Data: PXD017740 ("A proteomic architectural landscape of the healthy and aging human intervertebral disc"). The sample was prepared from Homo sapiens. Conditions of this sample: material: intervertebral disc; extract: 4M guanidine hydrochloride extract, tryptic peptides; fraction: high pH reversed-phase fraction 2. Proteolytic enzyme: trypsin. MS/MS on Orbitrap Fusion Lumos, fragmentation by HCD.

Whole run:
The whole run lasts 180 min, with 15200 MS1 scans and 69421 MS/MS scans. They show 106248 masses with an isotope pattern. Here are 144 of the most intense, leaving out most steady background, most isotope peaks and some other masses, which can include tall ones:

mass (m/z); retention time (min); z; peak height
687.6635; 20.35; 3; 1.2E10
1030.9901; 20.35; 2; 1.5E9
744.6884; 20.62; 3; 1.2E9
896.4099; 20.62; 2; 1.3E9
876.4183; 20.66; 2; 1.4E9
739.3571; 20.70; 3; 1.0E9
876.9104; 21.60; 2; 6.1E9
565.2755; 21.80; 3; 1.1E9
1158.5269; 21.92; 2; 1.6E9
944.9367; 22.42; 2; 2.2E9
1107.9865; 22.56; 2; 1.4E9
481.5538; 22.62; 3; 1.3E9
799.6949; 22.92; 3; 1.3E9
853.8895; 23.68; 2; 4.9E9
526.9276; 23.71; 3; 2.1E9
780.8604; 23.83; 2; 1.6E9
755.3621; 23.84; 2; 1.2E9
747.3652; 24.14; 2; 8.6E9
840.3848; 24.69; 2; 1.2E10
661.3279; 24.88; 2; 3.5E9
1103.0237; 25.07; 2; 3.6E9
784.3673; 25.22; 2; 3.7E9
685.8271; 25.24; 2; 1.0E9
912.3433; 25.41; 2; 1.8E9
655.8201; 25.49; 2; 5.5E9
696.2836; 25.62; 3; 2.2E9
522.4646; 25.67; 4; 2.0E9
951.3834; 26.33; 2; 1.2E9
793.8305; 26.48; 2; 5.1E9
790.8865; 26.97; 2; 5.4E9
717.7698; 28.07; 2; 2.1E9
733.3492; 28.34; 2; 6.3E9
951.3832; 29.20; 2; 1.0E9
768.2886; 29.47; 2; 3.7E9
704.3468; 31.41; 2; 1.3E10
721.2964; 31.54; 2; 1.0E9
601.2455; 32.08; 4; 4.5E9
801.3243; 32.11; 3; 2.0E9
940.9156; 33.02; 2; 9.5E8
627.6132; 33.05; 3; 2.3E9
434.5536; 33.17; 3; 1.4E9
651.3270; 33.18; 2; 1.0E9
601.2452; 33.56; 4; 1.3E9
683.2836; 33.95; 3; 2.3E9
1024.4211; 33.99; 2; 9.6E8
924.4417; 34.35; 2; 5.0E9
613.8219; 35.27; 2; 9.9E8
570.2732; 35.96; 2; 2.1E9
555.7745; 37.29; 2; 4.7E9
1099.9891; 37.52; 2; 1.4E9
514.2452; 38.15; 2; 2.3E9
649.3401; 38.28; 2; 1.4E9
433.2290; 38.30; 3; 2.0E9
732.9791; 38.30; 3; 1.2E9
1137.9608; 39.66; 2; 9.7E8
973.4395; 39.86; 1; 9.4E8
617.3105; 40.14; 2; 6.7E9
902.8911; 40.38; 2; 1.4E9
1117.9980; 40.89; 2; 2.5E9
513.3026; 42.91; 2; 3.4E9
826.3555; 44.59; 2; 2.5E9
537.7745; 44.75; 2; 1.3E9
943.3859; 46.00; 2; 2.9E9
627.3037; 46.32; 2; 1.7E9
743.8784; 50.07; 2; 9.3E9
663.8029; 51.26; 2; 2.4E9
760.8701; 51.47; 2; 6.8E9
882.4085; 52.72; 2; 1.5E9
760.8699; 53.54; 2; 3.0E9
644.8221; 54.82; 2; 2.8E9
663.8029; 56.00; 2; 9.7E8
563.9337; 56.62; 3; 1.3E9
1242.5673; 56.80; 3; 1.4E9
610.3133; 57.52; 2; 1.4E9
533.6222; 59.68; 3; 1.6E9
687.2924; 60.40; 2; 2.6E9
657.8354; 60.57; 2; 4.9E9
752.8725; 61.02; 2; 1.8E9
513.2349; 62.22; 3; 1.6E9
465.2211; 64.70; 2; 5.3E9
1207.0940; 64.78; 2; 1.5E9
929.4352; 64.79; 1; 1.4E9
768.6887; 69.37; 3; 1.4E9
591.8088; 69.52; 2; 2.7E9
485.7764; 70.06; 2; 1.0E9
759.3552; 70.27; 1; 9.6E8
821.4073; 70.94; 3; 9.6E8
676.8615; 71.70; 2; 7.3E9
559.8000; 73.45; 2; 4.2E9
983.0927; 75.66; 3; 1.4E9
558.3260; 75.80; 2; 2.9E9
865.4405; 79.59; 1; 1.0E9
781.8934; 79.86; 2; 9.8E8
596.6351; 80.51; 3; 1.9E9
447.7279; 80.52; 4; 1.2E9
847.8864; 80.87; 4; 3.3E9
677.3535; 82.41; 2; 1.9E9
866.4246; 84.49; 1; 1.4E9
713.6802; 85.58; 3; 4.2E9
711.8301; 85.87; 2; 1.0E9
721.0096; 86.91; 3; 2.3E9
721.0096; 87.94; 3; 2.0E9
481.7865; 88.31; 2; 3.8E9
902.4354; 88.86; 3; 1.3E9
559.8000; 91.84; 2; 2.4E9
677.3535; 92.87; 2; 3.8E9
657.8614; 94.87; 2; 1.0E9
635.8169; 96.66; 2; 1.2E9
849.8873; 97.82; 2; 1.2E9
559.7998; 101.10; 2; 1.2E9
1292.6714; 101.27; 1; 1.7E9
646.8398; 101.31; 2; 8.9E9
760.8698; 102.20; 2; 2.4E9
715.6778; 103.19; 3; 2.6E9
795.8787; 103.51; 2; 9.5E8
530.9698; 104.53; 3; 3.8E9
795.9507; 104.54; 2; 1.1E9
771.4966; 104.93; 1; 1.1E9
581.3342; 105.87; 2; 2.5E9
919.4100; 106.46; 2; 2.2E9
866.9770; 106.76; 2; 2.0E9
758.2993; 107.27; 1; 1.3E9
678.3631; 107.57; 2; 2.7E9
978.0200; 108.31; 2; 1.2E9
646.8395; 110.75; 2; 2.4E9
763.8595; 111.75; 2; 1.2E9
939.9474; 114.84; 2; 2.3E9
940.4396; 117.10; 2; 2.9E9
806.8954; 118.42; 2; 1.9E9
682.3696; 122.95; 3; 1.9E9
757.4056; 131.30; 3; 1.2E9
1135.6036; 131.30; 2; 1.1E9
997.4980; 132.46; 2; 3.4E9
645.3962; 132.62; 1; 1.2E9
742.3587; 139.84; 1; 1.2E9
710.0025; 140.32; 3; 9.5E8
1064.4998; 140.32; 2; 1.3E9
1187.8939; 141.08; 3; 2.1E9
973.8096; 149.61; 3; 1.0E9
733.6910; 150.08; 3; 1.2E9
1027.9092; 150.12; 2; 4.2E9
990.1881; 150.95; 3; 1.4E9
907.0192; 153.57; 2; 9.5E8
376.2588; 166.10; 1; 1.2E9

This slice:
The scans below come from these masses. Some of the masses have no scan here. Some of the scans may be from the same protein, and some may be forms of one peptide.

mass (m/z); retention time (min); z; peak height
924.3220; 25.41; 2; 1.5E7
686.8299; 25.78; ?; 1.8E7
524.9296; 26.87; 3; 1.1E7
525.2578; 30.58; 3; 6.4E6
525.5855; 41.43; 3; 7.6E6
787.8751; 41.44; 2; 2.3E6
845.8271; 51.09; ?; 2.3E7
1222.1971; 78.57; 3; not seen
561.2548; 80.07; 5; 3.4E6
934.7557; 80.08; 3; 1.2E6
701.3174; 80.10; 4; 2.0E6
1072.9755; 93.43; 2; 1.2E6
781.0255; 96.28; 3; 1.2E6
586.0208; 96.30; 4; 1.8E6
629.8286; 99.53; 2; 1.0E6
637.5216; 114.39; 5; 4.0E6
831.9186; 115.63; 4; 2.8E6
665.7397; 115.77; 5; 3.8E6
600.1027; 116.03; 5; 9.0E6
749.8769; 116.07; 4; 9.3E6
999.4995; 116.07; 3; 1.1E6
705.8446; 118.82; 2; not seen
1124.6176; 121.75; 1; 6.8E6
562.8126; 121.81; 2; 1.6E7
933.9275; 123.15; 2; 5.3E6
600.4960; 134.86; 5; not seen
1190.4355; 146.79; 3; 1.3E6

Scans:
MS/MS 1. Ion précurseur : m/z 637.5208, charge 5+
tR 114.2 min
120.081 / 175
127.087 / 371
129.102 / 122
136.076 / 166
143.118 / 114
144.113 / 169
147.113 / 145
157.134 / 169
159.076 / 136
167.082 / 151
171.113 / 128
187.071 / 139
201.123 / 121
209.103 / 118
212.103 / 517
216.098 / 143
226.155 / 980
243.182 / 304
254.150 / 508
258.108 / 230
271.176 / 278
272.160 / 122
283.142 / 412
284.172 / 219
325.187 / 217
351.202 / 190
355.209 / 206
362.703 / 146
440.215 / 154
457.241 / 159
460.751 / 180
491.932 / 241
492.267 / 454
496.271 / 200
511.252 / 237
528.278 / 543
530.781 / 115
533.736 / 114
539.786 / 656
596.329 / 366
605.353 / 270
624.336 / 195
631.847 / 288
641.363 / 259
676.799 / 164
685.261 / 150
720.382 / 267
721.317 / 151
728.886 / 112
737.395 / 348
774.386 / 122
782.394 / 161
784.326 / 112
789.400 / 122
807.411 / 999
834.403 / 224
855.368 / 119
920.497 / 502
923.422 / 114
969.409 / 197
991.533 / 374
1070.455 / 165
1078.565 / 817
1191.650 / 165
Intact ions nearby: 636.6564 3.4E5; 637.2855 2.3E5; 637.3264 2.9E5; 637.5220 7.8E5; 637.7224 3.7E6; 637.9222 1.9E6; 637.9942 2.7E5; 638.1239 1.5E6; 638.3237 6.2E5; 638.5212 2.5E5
Peptide: (carb)-KVADALTNAVAHVDDM(ox)PNALSALSDLHAHK, moderate, 80%; alternatively K(carb)VADALTNAVAHVDDM(ox)PNALSALSDLHAHK, very low, 10%
Positional isomers that this scan does not fully resolve.
From: Hemoglobin subunit alpha (HBA1, P69905) (or a close relative)
Fragments explained for the first candidate:
147.113  y(1) +K
284.172  y(2) +H
355.209  y(3) +A
492.267  y(4) +H
605.353  y(5) +L
720.382  y(6) +D
807.411  y(7) +S
920.497  y(8) +L
460.751  y(8)²⁺
991.533  y(9) +A
496.271  y(9)²⁺
1078.565  y(10) +S
539.786  y(10)²⁺
1191.650  y(11) +L
596.329  y(11)²⁺
631.847  y(12)²⁺ +A
737.395  y(14)²⁺ +PN
491.932  y(14)³⁺
271.176  b(2) +(carb)-KV
457.241  b(4) +AD
528.278  b(5) +A
641.363  b(6) +L
782.394  b(15)²⁺
129.102  y(1)-H2O
789.400  y(7)-H2O
530.781  y(10)-H2O²⁺
728.886  y(14)-NH3²⁺
254.150  b(2)-NH3
127.087  b(2)-H2O²⁺
325.187  b(3)-NH3
440.215  b(4)-NH3
511.252  b(5)-NH3
624.336  b(6)-NH3
362.703  b(7)-H2O²⁺
144.113  a(1)
243.182  a(2)
143.118  VA-CO internal
159.076  SA internal
171.113  VA internal
187.071  AD internal
201.123  LS internal
209.103  AH internal
212.103  PN internal
216.098  TN internal
258.108  ADA internal
272.160  ALS internal
283.142  PNA internal

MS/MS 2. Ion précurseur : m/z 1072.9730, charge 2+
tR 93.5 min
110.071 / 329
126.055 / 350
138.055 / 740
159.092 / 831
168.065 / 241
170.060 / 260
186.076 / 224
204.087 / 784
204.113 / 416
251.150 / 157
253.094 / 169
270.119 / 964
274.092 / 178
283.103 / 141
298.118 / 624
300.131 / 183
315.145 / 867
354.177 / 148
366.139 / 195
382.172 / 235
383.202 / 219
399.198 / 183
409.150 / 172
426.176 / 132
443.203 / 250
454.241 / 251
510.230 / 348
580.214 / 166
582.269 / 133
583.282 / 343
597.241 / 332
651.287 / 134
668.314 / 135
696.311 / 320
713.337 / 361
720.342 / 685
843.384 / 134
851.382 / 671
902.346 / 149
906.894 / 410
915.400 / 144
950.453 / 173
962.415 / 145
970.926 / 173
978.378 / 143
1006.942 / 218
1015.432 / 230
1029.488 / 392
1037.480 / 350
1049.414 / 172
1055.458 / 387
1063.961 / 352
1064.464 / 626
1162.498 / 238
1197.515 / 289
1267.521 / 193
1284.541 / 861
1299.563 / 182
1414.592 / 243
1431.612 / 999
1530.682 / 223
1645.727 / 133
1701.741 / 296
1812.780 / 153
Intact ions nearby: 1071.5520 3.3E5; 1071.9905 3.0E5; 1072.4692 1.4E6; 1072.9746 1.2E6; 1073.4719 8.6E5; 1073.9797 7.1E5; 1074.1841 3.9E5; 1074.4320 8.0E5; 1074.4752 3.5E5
Peptide: WQEGNVFSC(cam)SVMHEALHN, high, 90%
From: Immunoglobulin heavy constant gamma 4 (IGHG4, P01861)
Peaks accounted for:
270.119  y(2) +HN
383.202  y(3) +L
454.241  y(4) +A
583.282  y(5) +E
720.342  y(6) +H
851.382  y(7) +M
950.453  y(8) +V
1037.480  y(9) +S
1197.515  y(10) +C(cam)
1284.541  y(11) +S
1431.612  y(12) +F
1530.682  y(13) +V
1701.741  y(15) +GN
315.145  b(2) +WQ
1006.942  b(17)²⁺
253.094  y(2)-NH3
1267.521  y(11)-NH3
1414.592  y(12)-NH3
1812.780  y(16)-H2O
906.894  y(16)-H2O²⁺
970.926  y(17)-H2O²⁺
298.118  b(2)-NH3
426.176  b(3)-H2O
597.241  b(5)-H2O
696.311  b(6)-H2O
843.384  b(7)-H2O
1063.961  parent-H2O²⁺
1064.464  parent-NH3²⁺
251.150  LH internal
110.071  immonium H
159.092  immonium W

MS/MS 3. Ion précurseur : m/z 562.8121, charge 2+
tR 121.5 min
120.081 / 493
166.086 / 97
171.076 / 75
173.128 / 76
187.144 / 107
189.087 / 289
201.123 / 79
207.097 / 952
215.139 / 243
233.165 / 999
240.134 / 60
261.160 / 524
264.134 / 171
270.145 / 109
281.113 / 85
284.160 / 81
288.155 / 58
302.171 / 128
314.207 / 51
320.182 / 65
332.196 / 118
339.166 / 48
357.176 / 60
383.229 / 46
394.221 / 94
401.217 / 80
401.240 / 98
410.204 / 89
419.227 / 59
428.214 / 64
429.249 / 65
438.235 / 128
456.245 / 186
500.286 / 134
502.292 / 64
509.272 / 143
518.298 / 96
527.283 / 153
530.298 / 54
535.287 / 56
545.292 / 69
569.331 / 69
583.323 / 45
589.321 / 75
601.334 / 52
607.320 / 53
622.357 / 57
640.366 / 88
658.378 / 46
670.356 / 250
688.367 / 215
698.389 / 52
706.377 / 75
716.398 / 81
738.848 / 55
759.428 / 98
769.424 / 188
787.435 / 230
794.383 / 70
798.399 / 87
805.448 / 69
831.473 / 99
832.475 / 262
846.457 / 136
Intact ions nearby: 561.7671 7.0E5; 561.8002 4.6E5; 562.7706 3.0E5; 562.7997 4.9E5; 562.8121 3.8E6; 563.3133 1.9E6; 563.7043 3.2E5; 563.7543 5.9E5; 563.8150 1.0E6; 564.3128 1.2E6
Peptide: FLASVSTVLTS, very high, 99%
From: Hemoglobin subunit alpha (HBA1, P69905) (or a close relative)
Peaks accounted for:
207.097  y(2) +TS
320.182  y(3) +L
261.160  b(2) +FL
332.196  b(3) +A
419.227  b(4) +S
518.298  b(5) +V
706.377  b(7) +ST
805.448  b(8) +V
189.087  y(2)-H2O
302.171  y(3)-H2O
401.240  y(4)-H2O
502.292  y(5)-H2O
589.321  y(6)-H2O
846.457  y(9)-H2O
401.217  b(4)-H2O
500.286  b(5)-H2O
688.367  b(7)-H2O
787.435  b(8)-H2O
233.165  a(2)
173.128  TV-CO internal
187.144  LT-CO internal
201.123  TV internal
215.139  LT internal
270.145  VST-H2O internal
288.155  VST internal
314.207  TVL internal
120.081  immonium F

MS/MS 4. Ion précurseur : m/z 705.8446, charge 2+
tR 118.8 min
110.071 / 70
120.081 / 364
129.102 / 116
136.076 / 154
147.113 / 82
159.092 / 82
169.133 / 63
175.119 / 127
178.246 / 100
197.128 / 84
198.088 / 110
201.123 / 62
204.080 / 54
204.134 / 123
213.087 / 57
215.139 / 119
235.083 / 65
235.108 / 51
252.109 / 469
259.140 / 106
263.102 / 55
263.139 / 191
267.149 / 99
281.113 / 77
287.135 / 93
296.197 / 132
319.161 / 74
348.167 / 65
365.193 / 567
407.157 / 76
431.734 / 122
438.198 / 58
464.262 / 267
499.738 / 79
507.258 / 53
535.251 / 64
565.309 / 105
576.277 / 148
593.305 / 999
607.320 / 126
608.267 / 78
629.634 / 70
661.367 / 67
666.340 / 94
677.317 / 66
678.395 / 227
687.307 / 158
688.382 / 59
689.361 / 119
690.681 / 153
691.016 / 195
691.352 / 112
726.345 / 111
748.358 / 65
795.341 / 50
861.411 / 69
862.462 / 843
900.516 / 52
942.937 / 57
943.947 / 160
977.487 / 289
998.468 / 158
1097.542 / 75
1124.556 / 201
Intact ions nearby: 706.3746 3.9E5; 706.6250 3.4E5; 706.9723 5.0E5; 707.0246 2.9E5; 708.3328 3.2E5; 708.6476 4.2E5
Peptide: GTGAFDPVC(cam)AFIR, high, 90%
From: Semaphorin-3E (SEMA3E, O15041)
Peaks accounted for:
175.119  y(1) +R
666.340  y(5)
862.462  y(7) +PV
431.734  y(7)²⁺
977.487  y(8) +D
1124.556  y(9) +F
287.135  b(4)
198.088  b(3)-H2O
259.140  a(4)
120.081  immonium F

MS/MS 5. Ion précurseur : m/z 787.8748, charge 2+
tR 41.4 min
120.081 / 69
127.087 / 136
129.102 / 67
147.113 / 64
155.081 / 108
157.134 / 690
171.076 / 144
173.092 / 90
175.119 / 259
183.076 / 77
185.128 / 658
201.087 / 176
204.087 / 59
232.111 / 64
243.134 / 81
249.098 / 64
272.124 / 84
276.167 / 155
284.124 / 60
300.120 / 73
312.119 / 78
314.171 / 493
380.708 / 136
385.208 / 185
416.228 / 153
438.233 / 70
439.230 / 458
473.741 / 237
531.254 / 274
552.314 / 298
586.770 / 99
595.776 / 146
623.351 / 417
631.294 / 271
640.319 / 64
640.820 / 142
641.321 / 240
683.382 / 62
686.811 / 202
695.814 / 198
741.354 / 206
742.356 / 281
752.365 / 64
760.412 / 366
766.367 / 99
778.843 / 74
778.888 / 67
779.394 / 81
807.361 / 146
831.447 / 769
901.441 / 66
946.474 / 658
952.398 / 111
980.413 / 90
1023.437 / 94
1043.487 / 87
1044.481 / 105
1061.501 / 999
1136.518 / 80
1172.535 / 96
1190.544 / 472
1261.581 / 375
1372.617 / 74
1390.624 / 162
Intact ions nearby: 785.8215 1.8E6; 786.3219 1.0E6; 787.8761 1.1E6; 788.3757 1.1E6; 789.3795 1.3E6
Peptide: ALEAEN(deam)N(deam)AHAIYTR, very high, 99%
From: Semaphorin-3E (SEMA3E, O15041)
Peaks accounted for:
175.119  y(1) +R
276.167  y(2) +T
439.230  y(3) +Y
552.314  y(4) +I
623.351  y(5) +A
760.412  y(6) +H
831.447  y(7) +A
416.228  y(7)²⁺
946.474  y(8) +N(deam)
473.741  y(8)²⁺
1061.501  y(9) +N(deam)
531.254  y(9)²⁺
1190.544  y(10) +E
595.776  y(10)²⁺
1261.581  y(11) +A
631.294  y(11)²⁺
1390.624  y(12) +E
695.814  y(12)²⁺
185.128  b(2) +AL
314.171  b(3) +E
385.208  b(4) +A
952.398  b(9)
1023.437  b(10) +A
1136.518  b(11) +I
1043.487  y(9)-H2O
1044.481  y(9)-NH3
1172.535  y(10)-H2O
586.770  y(10)-H2O²⁺
1372.617  y(12)-H2O
686.811  y(12)-H2O²⁺
157.134  a(2)
173.092  EA-CO internal
183.076  EA-H2O internal
201.087  EA internal
243.134  LE internal

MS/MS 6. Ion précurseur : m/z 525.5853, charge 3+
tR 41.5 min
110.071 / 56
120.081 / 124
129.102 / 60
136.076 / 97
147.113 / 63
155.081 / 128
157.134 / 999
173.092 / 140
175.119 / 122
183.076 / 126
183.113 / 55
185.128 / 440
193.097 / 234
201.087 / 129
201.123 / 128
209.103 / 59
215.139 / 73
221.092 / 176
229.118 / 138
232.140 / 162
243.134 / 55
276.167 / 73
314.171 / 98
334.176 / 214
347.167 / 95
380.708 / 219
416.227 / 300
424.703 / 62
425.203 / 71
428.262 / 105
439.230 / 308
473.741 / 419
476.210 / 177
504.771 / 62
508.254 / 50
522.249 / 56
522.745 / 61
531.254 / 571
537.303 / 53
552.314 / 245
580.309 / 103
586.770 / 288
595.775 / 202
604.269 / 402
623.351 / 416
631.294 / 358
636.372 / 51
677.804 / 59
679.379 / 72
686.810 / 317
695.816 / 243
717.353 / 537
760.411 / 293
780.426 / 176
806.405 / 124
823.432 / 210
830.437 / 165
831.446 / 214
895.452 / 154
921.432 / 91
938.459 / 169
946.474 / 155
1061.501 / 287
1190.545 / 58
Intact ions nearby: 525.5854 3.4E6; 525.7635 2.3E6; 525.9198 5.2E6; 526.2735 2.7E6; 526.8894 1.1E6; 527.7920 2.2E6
The same neutral mass as scan 5, at another charge and at about the same time. Recurring here: scan 5's y(8), y(8)²⁺, y(9), y(9)²⁺, y(10), y(10)²⁺, y(11)²⁺ and y(12)²⁺.
Peptide: ALEAEN(deam)N(deam)AHAIYTR, very high, 99%
From: Semaphorin-3E (SEMA3E, O15041)
Peaks accounted for:
175.119  y(1) +R
276.167  y(2) +T
439.230  y(3) +Y
552.314  y(4) +I
623.351  y(5) +A
760.411  y(6) +H
380.708  y(6)²⁺
831.446  y(7) +A
416.227  y(7)²⁺
946.474  y(8) +N(deam)
473.741  y(8)²⁺
1061.501  y(9) +N(deam)
531.254  y(9)²⁺
1190.545  y(10) +E
595.775  y(10)²⁺
631.294  y(11)²⁺ +A
695.816  y(12)²⁺ +E
185.128  b(2) +AL
314.171  b(3) +E
522.249  y(9)-H2O²⁺
522.745  y(9)-NH3²⁺
586.770  y(10)-H2O²⁺
686.810  y(12)-H2O²⁺
157.134  a(2)
173.092  EA-CO internal
183.076  EA-H2O internal
201.087  EA internal
209.103  AH internal
215.139  LE-CO internal
243.134  LE internal
110.071  immonium H
136.076  immonium Y

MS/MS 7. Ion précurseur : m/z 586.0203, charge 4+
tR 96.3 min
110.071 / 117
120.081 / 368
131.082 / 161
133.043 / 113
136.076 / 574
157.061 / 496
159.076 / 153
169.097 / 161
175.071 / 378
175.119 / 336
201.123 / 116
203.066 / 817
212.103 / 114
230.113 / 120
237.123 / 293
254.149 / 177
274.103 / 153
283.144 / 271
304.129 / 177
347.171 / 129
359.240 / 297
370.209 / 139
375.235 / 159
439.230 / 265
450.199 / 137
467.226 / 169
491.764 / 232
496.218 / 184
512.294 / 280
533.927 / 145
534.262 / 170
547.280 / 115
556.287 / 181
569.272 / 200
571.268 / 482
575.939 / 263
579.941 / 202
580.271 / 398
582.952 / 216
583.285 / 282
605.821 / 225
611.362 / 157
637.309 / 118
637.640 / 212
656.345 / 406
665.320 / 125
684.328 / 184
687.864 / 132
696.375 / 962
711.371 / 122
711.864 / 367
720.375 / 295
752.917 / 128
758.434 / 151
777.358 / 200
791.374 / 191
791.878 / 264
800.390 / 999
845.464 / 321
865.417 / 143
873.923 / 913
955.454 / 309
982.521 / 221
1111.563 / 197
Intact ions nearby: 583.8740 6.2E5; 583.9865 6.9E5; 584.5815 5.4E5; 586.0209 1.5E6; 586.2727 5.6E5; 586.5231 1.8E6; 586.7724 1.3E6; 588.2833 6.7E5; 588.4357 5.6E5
Peptide: SDAGTYFC(cam)QTVEHSFVHTVR, very high, 99%
From: Semaphorin-3E (SEMA3E, O15041)
Peaks accounted for:
175.119  y(1) +R
375.235  y(3) +TV
512.294  y(4) +H
611.362  y(5) +V
758.434  y(6) +F
845.464  y(7) +S
982.521  y(8) +H
491.764  y(8)²⁺
1111.563  y(9) +E
556.287  y(9)²⁺
605.821  y(10)²⁺ +V
656.345  y(11)²⁺ +T
720.375  y(12)²⁺ +Q
800.390  y(13)²⁺ +C(cam)
533.927  y(13)³⁺
873.923  y(14)²⁺ +F
582.952  y(14)³⁺
955.454  y(15)²⁺ +Y
637.309  y(15)³⁺
203.066  b(2) +SD
274.103  b(3) +A
547.280  y(9)-H2O²⁺
711.371  y(12)-H2O²⁺
711.864  y(12)-NH3²⁺
791.878  y(13)-NH3²⁺
865.417  y(14)-NH3²⁺
175.071  a(2)
131.082  GT-CO internal
159.076  GT internal
201.123  TV internal
212.103  QT-H2O internal
230.113  QT internal
467.226  TVEH internal
110.071  immonium H
120.081  immonium F
133.043  immonium C(cam)
136.076  immonium Y
534.262  y(13)³⁺ isotope
583.285  y(14)³⁺ isotope
637.640  y(15)³⁺ isotope

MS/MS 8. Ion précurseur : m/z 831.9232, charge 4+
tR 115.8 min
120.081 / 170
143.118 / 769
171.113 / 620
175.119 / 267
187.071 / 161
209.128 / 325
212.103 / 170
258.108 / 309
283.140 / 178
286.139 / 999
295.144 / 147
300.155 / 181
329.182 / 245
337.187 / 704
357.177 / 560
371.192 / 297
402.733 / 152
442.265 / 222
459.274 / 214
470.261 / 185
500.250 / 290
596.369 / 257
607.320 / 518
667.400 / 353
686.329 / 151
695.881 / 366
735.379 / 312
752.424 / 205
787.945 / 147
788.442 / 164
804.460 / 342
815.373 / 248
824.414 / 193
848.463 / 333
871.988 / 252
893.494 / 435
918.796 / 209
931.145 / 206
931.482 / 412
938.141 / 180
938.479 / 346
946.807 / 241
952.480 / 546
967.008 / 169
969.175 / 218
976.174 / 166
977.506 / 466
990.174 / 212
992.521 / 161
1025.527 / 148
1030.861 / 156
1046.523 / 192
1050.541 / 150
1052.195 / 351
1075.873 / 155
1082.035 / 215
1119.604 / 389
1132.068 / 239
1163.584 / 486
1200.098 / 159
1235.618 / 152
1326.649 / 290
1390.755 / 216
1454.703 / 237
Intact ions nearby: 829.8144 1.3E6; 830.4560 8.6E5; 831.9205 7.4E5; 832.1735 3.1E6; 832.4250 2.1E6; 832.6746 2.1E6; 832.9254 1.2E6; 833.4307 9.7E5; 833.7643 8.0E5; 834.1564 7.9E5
Peptide: VADALTNAVAHVDDM(ox)PNALSALSDLHAHK(carb)LR, high, 85%; alternatively other, very low, 15%
From: Hemoglobin subunit alpha (HBA1, P69905) (or a close relative)
Peaks accounted for:
175.119  y(1) +R
667.400  y(5)
804.460  y(6) +H
402.733  y(6)²⁺
459.274  y(7)²⁺ +L
1119.604  y(9) +SD
1390.755  y(12) +SAL
695.881  y(12)²⁺
752.424  y(13)²⁺ +L
787.945  y(14)²⁺ +A
893.494  y(16)²⁺ +PN
967.008  y(17)²⁺ +M(ox)
1082.035  y(19)²⁺ +DD
1200.098  y(21)²⁺ +HV
1235.618  y(22)²⁺ +A
918.796  y(25)³⁺ +NAV
952.480  y(26)³⁺ +T
990.174  y(27)³⁺ +L
1052.195  y(29)³⁺ +DA
1075.873  y(30)³⁺ +A
171.113  b(2) +VA
286.139  b(3) +D
357.177  b(4) +A
470.261  b(5) +L
1046.523  b(11)-NH3
143.118  a(2)
329.182  a(4)
442.265  a(5)
187.071  AD internal
212.103  PN internal
258.108  ADA internal
283.140  PNA internal
300.155  DAL internal
371.192  ADAL internal
788.442  y(14)²⁺ isotope

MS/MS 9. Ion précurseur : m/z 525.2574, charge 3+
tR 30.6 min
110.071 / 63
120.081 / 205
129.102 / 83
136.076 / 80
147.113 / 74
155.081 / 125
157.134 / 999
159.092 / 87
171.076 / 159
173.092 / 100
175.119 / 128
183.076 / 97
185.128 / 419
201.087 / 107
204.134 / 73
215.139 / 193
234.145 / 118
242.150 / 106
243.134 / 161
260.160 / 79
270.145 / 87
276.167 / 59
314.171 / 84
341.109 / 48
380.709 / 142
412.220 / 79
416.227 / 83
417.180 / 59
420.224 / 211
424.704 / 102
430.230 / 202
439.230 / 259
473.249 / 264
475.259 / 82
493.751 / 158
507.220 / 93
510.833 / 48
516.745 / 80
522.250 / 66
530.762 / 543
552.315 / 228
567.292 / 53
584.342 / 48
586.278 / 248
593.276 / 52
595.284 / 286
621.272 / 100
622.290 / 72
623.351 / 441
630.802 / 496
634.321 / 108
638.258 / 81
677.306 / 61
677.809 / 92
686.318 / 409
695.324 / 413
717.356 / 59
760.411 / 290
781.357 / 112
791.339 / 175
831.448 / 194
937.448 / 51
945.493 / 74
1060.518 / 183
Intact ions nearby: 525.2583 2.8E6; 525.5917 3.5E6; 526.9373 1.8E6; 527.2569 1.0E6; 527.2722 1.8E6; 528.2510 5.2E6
Compared with scan 6, this peptide measures about 0.98 Da lighter. Recurring here: that scan's y(2), y(3), y(4), y(5), y(6), y(6)²⁺, y(7) and y(7)²⁺. Shifted by that mass, divided by the ion's charge: that scan's y(8) to 945.493, y(8)²⁺ to 473.249, y(9) to 1060.518, y(9)²⁺ to 530.762, y(10)²⁺ to 595.284.
Peptide: ALEAEN(deam)NAHAIYTR, very high, 98%
From: Semaphorin-3E (SEMA3E, O15041)
Peaks accounted for:
175.119  y(1) +R
276.167  y(2) +T
439.230  y(3) +Y
552.315  y(4) +I
623.351  y(5) +A
760.411  y(6) +H
380.709  y(6)²⁺
831.448  y(7) +A
416.227  y(7)²⁺
945.493  y(8) +N
473.249  y(8)²⁺
1060.518  y(9) +N(deam)
530.762  y(9)²⁺
595.284  y(10)²⁺ +E
630.802  y(11)²⁺ +A
695.324  y(12)²⁺ +E
185.128  b(2) +AL
314.171  b(3) +E
522.250  y(9)-NH3²⁺
586.278  y(10)-H2O²⁺
622.290  y(11)-NH3²⁺
686.318  y(12)-H2O²⁺
157.134  a(2)
173.092  EA-CO internal
183.076  EA-H2O internal
201.087  EA internal
215.139  LE-CO internal
243.134  LE internal
110.071  immonium H
136.076  immonium Y

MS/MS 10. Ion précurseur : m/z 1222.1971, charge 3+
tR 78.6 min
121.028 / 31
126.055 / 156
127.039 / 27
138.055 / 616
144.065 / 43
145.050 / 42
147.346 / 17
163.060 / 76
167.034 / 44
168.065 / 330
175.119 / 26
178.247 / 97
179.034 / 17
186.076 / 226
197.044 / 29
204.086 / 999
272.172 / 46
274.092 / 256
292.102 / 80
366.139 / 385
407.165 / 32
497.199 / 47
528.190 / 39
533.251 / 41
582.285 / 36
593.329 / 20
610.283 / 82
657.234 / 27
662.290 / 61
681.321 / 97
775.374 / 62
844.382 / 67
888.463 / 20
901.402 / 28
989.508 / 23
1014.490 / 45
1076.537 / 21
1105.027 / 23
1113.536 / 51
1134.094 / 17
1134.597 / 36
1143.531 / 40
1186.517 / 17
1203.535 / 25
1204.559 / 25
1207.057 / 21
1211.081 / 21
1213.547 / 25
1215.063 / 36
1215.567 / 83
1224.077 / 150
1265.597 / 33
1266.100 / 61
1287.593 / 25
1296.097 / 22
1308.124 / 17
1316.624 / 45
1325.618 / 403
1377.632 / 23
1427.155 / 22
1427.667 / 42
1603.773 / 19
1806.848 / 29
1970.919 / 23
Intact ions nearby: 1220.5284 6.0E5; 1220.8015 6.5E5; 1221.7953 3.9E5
Peptide: TEEHLAYGIENNSTLLEC(cam)TPR, glycosylated (about 1216 Da of glycan, composition uncertain), taking the precursor as the M+1 isotope peak, high, 90%
From: Semaphorin-3E (SEMA3E, O15041)
Peaks accounted for:
175.119  y(1) +R
272.172  y(2) +P
533.251  y(4) +C(cam)T
662.290  y(5) +E
775.374  y(6) +L
888.463  y(7) +L
989.508  y(8) +T
1076.537  y(9) +S
1603.773  y(14)
497.199  b(4)
610.283  b(5) +L
681.321  b(6) +A
844.382  b(7) +Y
901.402  b(8) +G
1014.490  b(9) +I
1143.531  b(10) +E
1287.593  y(11)-NH3
582.285  a(5)
138.055  HexNAc fragment
144.065  HexNAc fragment
168.065  HexNAc-2H2O
186.076  HexNAc-H2O
204.086  HexNAc
366.139  HexHexNAc
528.190  Hex2HexNAc
1224.077  Y0²⁺
1325.618  Y1²⁺
1427.155  Y2²⁺
1427.667  Y2²⁺ isotope

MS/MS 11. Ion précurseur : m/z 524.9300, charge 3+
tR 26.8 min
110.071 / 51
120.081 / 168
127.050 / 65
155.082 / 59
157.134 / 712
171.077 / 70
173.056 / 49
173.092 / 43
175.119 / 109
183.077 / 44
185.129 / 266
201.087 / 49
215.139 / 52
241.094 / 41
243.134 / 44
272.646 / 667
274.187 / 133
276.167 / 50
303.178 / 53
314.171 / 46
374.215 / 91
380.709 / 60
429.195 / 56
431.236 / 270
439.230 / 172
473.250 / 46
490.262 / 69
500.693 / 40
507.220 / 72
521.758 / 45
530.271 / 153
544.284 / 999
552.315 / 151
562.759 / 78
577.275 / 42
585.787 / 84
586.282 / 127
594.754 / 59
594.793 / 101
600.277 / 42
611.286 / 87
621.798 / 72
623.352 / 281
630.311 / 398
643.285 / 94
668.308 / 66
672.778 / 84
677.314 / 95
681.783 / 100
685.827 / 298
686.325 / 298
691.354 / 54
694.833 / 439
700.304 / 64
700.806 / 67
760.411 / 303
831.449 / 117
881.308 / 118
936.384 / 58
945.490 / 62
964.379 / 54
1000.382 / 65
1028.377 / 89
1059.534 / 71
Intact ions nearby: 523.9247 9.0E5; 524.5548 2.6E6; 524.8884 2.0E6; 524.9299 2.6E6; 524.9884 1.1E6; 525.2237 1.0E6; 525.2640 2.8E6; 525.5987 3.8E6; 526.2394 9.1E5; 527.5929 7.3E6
Against scan 9, the neutral mass is about 0.98 Da lighter. Shared peaks include scan 9's y(3), y(4), y(5), y(6), y(6)²⁺, y(7), y(8) and y(8)²⁺. Shifted by that mass, divided by the ion's charge: that scan's y(9) to 1059.534, y(9)²⁺ to 530.271, y(10)²⁺ to 594.793, y(11)²⁺ to 630.311, y(12)²⁺ to 694.833.
Peptide: ALEAENNAHAIYTR, very high, 99%
From: Semaphorin-3E (SEMA3E, O15041)
Peaks accounted for:
175.119  y(1) +R
276.167  y(2) +T
439.230  y(3) +Y
552.315  y(4) +I
623.352  y(5) +A
760.411  y(6) +H
380.709  y(6)²⁺
831.449  y(7) +A
945.490  y(8) +N
473.250  y(8)²⁺
1059.534  y(9) +N
530.271  y(9)²⁺
594.793  y(10)²⁺ +E
630.311  y(11)²⁺ +A
694.833  y(12)²⁺ +E
185.129  b(2) +AL
314.171  b(3) +E
303.178  y(5)-H2O²⁺
521.758  y(9)-NH3²⁺
585.787  y(10)-H2O²⁺
586.282  y(10)-NH3²⁺
621.798  y(11)-NH3²⁺
685.827  y(12)-H2O²⁺
686.325  y(12)-NH3²⁺
157.134  a(2)
173.092  EA-CO internal
183.077  EA-H2O internal
201.087  EA internal
215.139  LE-CO internal
243.134  LE internal
110.071  immonium H

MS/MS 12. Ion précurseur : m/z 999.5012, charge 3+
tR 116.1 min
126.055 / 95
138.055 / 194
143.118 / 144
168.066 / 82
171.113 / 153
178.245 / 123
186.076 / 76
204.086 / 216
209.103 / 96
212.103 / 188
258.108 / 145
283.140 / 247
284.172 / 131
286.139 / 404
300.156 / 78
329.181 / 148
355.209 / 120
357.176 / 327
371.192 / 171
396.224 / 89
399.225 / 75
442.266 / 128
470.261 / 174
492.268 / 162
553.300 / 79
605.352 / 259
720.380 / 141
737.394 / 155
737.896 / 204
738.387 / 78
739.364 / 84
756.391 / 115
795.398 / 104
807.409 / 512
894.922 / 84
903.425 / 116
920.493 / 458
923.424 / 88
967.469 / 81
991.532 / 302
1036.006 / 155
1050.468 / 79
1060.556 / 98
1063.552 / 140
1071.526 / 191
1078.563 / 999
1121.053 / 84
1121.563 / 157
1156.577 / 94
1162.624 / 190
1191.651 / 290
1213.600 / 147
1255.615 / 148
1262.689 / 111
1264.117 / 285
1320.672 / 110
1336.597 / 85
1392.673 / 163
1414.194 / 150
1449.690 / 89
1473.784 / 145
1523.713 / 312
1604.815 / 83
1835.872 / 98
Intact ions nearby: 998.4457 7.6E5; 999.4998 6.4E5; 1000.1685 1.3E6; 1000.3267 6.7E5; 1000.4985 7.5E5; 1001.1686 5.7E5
Against scan 8, the neutral mass is about 328.18 Da lighter. The peaks in common include that scan's b(2), b(3), b(4) and b(5). Shifted by that mass, divided by the ion's charge: that scan's y(21)²⁺ to 1036.006 (y(19)²⁺ here), y(22)²⁺ to 1071.526 (y(20)²⁺ here).
Peptide: VADALTNAVAHVDDMPNALSALSDLHAHK, very high, 99%
From: Hemoglobin subunit alpha (HBA1, P69905) (or a close relative)
Peaks accounted for:
284.172  y(2) +HK
355.209  y(3) +A
492.268  y(4) +H
605.352  y(5) +L
720.380  y(6) +D
807.409  y(7) +S
920.493  y(8) +L
991.532  y(9) +A
1078.563  y(10) +S
1191.651  y(11) +L
1262.689  y(12) +A
1473.784  y(14) +PN
737.394  y(14)²⁺
1604.815  y(15) +M
967.469  y(18)²⁺ +VDD
1036.006  y(19)²⁺ +H
1071.526  y(20)²⁺ +A
1121.053  y(21)²⁺ +V
1156.577  y(22)²⁺ +A
1213.600  y(23)²⁺ +N
1264.117  y(24)²⁺ +T
1320.672  y(25)²⁺ +L
171.113  b(2) +VA
286.139  b(3) +D
357.176  b(4) +A
470.261  b(5) +L
756.391  b(8) +TNA
1063.552  b(11) +VAH
1162.624  b(12) +V
1392.673  b(14) +DD
1523.713  b(15) +M
903.425  b(18)²⁺ +PNA
1060.556  y(10)-H2O
1255.615  y(24)-NH3²⁺
553.300  b(6)-H2O
739.364  b(8)-NH3
894.922  b(18)-NH3²⁺
143.118  a(2)
329.181  a(4)
442.266  a(5)
209.103  AH internal
212.103  PN internal
258.108  ADA internal
283.140  PNA internal
300.156  DAL internal
371.192  ADAL internal
396.224  PNAL internal
737.896  y(14)²⁺ isotope
1121.563  y(21)²⁺ isotope

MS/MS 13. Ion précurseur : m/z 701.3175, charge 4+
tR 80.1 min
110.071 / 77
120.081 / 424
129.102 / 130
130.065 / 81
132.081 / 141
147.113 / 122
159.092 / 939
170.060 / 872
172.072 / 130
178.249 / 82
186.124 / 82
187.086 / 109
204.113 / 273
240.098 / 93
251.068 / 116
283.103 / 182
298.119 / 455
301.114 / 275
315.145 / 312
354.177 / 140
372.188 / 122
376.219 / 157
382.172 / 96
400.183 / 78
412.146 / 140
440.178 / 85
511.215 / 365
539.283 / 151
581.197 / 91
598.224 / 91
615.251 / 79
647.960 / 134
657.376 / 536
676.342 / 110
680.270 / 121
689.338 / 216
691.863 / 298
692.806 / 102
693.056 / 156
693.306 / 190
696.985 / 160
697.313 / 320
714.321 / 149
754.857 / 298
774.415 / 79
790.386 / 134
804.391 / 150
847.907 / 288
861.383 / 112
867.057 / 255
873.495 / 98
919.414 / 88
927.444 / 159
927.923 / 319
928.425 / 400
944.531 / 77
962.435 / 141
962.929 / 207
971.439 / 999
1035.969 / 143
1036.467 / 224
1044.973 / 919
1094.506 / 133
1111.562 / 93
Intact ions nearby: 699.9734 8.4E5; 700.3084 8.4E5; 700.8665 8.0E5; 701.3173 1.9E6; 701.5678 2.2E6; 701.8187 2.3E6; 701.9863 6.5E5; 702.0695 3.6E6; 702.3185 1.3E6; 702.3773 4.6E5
Relative to scan 2, this peptide measures about 657.31 Da heavier. Recurring here: scan 2's b(2). Moved by the same mass: scan 2's y(2) to 927.444 (y(7) here), y(4) to 1111.562 (y(9) here).
Peptide: WQEGNVFSC(cam)SVMHEALHNHYTQK, very high, 99%
From: Immunoglobulin heavy constant gamma 4 (IGHG4, P01861)
Peaks accounted for:
147.113  y(1) +K
376.219  y(3) +TQ
539.283  y(4) +Y
676.342  y(5) +H
790.386  y(6) +N
927.444  y(7) +H
1111.562  y(9) +AL
689.338  y(11)²⁺ +HE
754.857  y(12)²⁺ +M
804.391  y(13)²⁺ +V
847.907  y(14)²⁺ +S
927.923  y(15)²⁺ +C(cam)
971.439  y(16)²⁺ +S
647.960  y(16)³⁺
1044.973  y(17)²⁺ +F
696.985  y(17)³⁺
1094.506  y(18)²⁺ +V
315.145  b(2) +WQ
615.251  b(5) +EGN
714.321  b(6) +V
861.383  b(7) +F
129.102  y(1)-H2O
919.414  y(15)-NH3²⁺
962.435  y(16)-H2O²⁺
962.929  y(16)-NH3²⁺
1035.969  y(17)-H2O²⁺
1036.467  y(17)-NH3²⁺
298.119  b(2)-NH3
598.224  b(5)-NH3
172.072  GN internal
283.103  EGN-H2O internal
301.114  EGN internal
400.183  EGNV internal
110.071  immonium H
120.081  immonium F
159.092  immonium W
697.313  y(17)³⁺ isotope
928.425  y(15)²⁺ isotope

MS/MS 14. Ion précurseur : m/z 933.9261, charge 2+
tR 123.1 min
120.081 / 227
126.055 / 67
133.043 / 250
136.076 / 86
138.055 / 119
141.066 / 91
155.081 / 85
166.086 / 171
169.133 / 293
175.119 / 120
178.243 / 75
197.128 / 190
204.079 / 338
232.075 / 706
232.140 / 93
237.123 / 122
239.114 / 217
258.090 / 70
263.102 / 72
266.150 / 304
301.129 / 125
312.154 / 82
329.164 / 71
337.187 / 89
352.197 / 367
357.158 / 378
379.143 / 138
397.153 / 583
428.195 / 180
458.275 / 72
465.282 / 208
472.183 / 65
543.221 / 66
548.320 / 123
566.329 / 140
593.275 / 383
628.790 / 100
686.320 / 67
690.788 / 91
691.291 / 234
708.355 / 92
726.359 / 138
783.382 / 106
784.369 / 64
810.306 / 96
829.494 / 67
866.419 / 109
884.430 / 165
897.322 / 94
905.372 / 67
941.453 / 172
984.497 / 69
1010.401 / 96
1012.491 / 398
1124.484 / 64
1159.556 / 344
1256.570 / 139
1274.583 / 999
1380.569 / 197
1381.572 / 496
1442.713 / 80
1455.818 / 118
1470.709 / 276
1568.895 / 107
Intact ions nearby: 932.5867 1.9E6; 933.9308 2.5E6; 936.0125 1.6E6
Peptide: THLLTC(cam)GTGAFDPVC(cam)AF, very high, 99%
From: Semaphorin-3E (SEMA3E, O15041)
Peaks accounted for:
166.086  y(1) +F
237.123  y(2) +A
397.153  y(3) +C(cam)
593.275  y(5) +PV
239.114  b(2) +TH
352.197  b(3) +L
465.282  b(4) +L
566.329  b(5) +T
726.359  b(6) +C(cam)
783.382  b(7) +G
884.430  b(8) +T
941.453  b(9) +G
1012.491  b(10) +A
1159.556  b(11) +F
1274.583  b(12) +D
686.320  b(13)²⁺ +P
1470.709  b(14) +V
379.143  y(3)-H2O
548.320  b(5)-H2O
708.355  b(6)-H2O
866.419  b(8)-H2O
1256.570  b(12)-H2O
628.790  b(12)-H2O²⁺
984.497  a(10)
1442.713  a(14)
169.133  PV-CO internal
197.128  PV internal
204.079  C(cam)A-CO internal
232.075  C(cam)A internal
263.102  FD internal
312.154  DPV internal
357.158  PVC(cam) internal
428.195  PVC(cam)A internal
472.183  DPVC(cam) internal
120.081  immonium F
133.043  immonium C(cam)

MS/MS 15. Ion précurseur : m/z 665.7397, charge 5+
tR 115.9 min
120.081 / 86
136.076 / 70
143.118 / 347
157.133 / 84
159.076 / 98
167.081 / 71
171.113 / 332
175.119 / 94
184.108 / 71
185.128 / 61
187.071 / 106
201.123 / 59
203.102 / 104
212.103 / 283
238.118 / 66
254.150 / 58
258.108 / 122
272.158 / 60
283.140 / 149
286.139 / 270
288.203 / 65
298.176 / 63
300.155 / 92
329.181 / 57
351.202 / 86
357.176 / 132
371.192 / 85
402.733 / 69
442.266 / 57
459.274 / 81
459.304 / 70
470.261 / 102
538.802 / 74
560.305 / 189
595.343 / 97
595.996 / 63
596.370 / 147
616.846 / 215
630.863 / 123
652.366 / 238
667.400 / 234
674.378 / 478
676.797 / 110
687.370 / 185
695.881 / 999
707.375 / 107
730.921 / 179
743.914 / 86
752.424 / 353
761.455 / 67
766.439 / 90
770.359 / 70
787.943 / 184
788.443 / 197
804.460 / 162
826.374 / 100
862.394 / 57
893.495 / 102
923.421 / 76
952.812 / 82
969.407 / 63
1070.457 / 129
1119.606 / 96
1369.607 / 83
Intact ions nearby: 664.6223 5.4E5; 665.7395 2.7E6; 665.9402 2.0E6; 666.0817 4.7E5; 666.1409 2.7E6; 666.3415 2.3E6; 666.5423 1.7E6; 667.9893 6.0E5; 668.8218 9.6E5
Same neutral mass as scan 8, in a different charge state and at about the same time. The peaks in common include scan 8's y(6), y(6)²⁺, y(7)²⁺, y(9), y(12)²⁺, y(13)²⁺, y(14)²⁺ and y(16)²⁺.
Peptide: VADALTNAVAHVDDM(ox)PNALSALSDLHAHK(carb)LR, high, 85%; alternatively other, very low, 15%
From: Hemoglobin subunit alpha (HBA1, P69905) (or a close relative)
Peaks accounted for:
175.119  y(1) +R
288.203  y(2) +L
459.304  y(3) +K(carb)
667.400  y(5) +AH
804.460  y(6) +H
402.733  y(6)²⁺
459.274  y(7)²⁺ +L
1119.606  y(9) +SD
560.305  y(9)²⁺
616.846  y(10)²⁺ +L
652.366  y(11)²⁺ +A
695.881  y(12)²⁺ +S
752.424  y(13)²⁺ +L
787.943  y(14)²⁺ +A
893.495  y(16)²⁺ +PN
595.996  y(16)³⁺
171.113  b(2) +VA
286.139  b(3) +D
357.176  b(4) +A
470.261  b(5) +L
770.359  b(15)²⁺
687.370  y(12)-NH3²⁺
743.914  y(13)-NH3²⁺
143.118  a(2)
329.181  a(4)
442.266  a(5)
157.133  AL-CO internal
159.076  SA internal
184.108  PN-CO internal
185.128  AL internal
187.071  AD internal
201.123  LS internal
212.103  PN internal
254.150  ALS-H2O internal
258.108  ADA internal
272.158  ALS internal
283.140  PNA internal
300.155  DAL internal
371.192  ADAL internal
788.443  y(14)²⁺ isotope

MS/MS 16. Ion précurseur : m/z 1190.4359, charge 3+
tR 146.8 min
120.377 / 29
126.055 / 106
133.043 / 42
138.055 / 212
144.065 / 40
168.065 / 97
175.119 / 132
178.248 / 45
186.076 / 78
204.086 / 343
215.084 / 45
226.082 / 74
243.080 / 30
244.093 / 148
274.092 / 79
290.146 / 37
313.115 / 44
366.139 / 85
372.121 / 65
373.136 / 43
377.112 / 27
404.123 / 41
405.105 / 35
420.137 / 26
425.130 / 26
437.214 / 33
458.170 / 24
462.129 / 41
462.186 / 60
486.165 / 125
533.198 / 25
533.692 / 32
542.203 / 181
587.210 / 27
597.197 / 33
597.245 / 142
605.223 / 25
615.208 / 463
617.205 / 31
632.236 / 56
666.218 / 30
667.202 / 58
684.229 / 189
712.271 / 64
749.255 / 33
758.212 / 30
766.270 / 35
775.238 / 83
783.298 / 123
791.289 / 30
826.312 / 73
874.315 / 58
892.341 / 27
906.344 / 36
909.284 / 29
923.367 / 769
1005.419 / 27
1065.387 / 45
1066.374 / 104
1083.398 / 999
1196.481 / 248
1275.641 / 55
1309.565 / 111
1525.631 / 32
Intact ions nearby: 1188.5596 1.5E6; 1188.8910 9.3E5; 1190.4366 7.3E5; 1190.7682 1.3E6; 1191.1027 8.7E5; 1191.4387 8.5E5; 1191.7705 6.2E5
Peptide: C(pyrocam)VENEC(cam)VC(cam)DEGFTGEDC(cam)SELIC(cam)PNDC(cam)FDR, moderate, 75%; alternatively other, very low, 25%
From: Tenascin (TNC, P24821), if the peptide is right
Peaks accounted for:
175.119  y(1) +R
290.146  y(2) +D
437.214  y(3) +F
597.245  y(4) +C(cam)
712.271  y(5) +D
826.312  y(6) +N
923.367  y(7) +P
462.186  y(7)²⁺
1083.398  y(8) +C(cam)
542.203  y(8)²⁺
1196.481  y(9) +I
1309.565  y(10) +L
1525.631  y(12) +SE
243.080  b(2) +C(pyrocam)V
372.121  b(3) +E
486.165  b(4) +N
615.208  b(5) +E
775.238  b(6) +C(cam)
874.315  b(7) +V
906.344  y(7)-NH3
1065.387  y(8)-H2O
1066.374  y(8)-NH3
533.198  y(8)-H2O²⁺
533.692  y(8)-NH3²⁺
892.341  y(14)-NH3²⁺
597.197  b(5)-H2O
758.212  b(6)-NH3
215.084  a(2)
458.170  a(4)
587.210  a(5)
226.082  EN-H2O internal
244.093  EN internal
373.136  ENE internal
377.112  C(cam)SE internal
404.123  NEC(cam) internal
405.105  C(cam)DE internal
420.137  C(cam)VC(cam) internal
462.129  C(cam)DEG internal
749.255  PNDC(cam)FD internal
133.043  immonium C(cam)

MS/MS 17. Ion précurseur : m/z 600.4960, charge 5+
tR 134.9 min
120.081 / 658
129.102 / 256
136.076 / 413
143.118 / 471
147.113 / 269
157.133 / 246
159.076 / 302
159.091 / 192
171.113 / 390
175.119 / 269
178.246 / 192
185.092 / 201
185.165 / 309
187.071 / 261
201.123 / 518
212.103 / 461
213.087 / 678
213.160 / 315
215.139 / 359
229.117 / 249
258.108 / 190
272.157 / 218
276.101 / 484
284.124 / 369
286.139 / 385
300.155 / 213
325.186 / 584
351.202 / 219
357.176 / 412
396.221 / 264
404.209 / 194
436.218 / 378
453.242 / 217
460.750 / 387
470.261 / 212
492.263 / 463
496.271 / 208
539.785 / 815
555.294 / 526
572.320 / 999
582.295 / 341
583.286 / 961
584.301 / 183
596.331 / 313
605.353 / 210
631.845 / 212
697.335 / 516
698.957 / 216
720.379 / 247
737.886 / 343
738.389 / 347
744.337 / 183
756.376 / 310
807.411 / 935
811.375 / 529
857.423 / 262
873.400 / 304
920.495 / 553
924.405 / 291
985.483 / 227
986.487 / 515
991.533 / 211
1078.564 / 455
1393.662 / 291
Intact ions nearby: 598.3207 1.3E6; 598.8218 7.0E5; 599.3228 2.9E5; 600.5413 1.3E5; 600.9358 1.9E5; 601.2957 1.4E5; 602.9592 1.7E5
Compared with scan 12, the neutral mass is about 1.96 Da heavier. The peaks in common include scan 12's b(5), y(4), y(5), y(6), y(7), y(8), y(9) and y(10).
Peptide: VADALTN(deam)AVAHVDDMPN(deam)ALSALSDLHAHK, low, 60%; alternatively other, low, 40%
From: Hemoglobin subunit alpha (HBA1, P69905) (or a close relative), if the peptide is right
Peaks accounted for:
147.113  y(1) +K
492.263  y(4) +HAH
605.353  y(5) +L
720.379  y(6) +D
807.411  y(7) +S
404.209  y(7)²⁺
920.495  y(8) +L
460.750  y(8)²⁺
991.533  y(9) +A
496.271  y(9)²⁺
1078.564  y(10) +S
539.785  y(10)²⁺
596.331  y(11)²⁺ +L
631.845  y(12)²⁺ +A
737.886  y(14)²⁺ +PN(deam)
171.113  b(2) +VA
286.139  b(3) +D
357.176  b(4) +A
470.261  b(5) +L
1393.662  b(14)
697.335  b(14)²⁺
811.375  b(16)²⁺ +MP
129.102  y(1)-H2O
143.118  a(2)
258.108  ADA internal
284.124  PN(deam)A internal
300.155  DAL internal
738.389  y(14)²⁺ isotope

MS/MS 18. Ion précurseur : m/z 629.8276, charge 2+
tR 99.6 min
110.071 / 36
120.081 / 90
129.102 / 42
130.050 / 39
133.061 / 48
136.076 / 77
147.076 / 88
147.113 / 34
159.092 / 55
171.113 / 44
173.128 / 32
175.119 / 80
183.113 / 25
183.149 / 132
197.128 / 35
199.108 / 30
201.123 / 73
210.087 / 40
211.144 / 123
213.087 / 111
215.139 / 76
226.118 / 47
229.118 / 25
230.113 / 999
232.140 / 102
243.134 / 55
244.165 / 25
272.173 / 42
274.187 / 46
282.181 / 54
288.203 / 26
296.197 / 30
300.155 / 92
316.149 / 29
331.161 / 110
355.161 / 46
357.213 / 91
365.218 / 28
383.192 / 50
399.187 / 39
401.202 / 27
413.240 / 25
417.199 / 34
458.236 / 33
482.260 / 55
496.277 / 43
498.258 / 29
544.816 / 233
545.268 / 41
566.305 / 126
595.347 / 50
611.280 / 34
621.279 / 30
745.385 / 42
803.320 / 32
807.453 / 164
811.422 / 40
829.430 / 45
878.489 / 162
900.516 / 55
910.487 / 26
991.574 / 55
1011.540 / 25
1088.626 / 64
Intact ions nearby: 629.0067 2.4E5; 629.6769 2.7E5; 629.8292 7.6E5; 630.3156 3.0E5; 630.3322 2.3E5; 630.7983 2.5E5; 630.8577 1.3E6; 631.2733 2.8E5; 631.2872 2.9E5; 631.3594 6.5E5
Peptide: LGELTVTDVTPN, very high, 99%
From: Tenascin-X (TNXB, P22105)
Peaks accounted for:
133.061  y(1) +N
230.113  y(2) +P
331.161  y(3) +T
171.113  b(2) +LG
300.155  b(3) +E
413.240  b(4) +L
829.430  b(8)
213.087  y(2)-NH3
496.277  b(5)-H2O
595.347  b(6)-H2O
811.422  b(8)-H2O
910.487  b(9)-H2O
1011.540  b(10)-H2O
316.149  VTD internal
401.202  GELT internal
417.199  TVTD internal

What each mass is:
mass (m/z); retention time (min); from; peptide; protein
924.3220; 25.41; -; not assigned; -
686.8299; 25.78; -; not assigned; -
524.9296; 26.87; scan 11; ALEAENNAHAIYTR; SEMA3E
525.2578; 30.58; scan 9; ALEAEN(deam)NAHAIYTR; SEMA3E
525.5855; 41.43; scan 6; ALEAEN(deam)N(deam)AHAIYTR; SEMA3E
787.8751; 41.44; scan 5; ALEAEN(deam)N(deam)AHAIYTR; SEMA3E
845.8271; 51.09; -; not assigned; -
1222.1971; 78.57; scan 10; TEEHLAYGIENNSTLLEC(cam)TPR, glycosylated (about 1216 Da of glycan, composition uncertain), taking the precursor as the M+1 isotope peak; SEMA3E
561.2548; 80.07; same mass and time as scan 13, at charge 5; WQEGNVFSC(cam)SVMHEALHNHYTQK; IGHG4
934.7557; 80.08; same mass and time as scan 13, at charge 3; WQEGNVFSC(cam)SVMHEALHNHYTQK; IGHG4
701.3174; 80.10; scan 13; WQEGNVFSC(cam)SVMHEALHNHYTQK; IGHG4
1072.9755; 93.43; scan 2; WQEGNVFSC(cam)SVMHEALHN; IGHG4
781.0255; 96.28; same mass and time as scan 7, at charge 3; SDAGTYFC(cam)QTVEHSFVHTVR; SEMA3E
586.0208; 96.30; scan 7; SDAGTYFC(cam)QTVEHSFVHTVR; SEMA3E
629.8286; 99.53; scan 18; LGELTVTDVTPN; TNXB
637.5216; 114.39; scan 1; (carb)-KVADALTNAVAHVDDM(ox)PNALSALSDLHAHK (site uncertain); HBA1 (or a close relative)
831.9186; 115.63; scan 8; VADALTNAVAHVDDM(ox)PNALSALSDLHAHK(carb)LR; HBA1 (or a close relative)
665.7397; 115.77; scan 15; VADALTNAVAHVDDM(ox)PNALSALSDLHAHK(carb)LR; HBA1 (or a close relative)
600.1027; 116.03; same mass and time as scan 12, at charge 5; VADALTNAVAHVDDMPNALSALSDLHAHK; HBA1 (or a close relative)
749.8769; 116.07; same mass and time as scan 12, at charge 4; VADALTNAVAHVDDMPNALSALSDLHAHK; HBA1 (or a close relative)
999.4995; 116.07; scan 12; VADALTNAVAHVDDMPNALSALSDLHAHK; HBA1 (or a close relative)
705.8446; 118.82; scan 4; GTGAFDPVC(cam)AFIR; SEMA3E
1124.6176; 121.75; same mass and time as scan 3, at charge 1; FLASVSTVLTS; HBA1 (or a close relative)
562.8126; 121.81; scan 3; FLASVSTVLTS; HBA1 (or a close relative)
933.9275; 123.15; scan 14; THLLTC(cam)GTGAFDPVC(cam)AF; SEMA3E
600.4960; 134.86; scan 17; VADALTN(deam)AVAHVDDMPN(deam)ALSALSDLHAHK (uncertain); HBA1 (or a close relative), if the peptide is right
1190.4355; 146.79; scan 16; C(pyrocam)VENEC(cam)VC(cam)DEGFTGEDC(cam)SELIC(cam)PNDC(cam)FDR (uncertain); TNC, if the peptide is right

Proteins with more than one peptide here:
- Scans 1, 3, 8, 12 and 15: 4 peptides of Hemoglobin subunit alpha (HBA1, P69905). These scans cover residues 62-93 and 129-139 of its 142 residues. Scan 17 may belong here too.
- Scans 2 and 13: 2 peptides of Immunoglobulin heavy constant gamma 4 (IGHG4, P01861). These scans cover residues 297-319 of its 396 residues.
- Scans 4, 5, 6, 7, 9, 10, 11 and 14: 5 peptides of Semaphorin-3E (SEMA3E, O15041). These scans cover residues 128-146, 252-265, 585-605 and 647-666 of its 775 residues.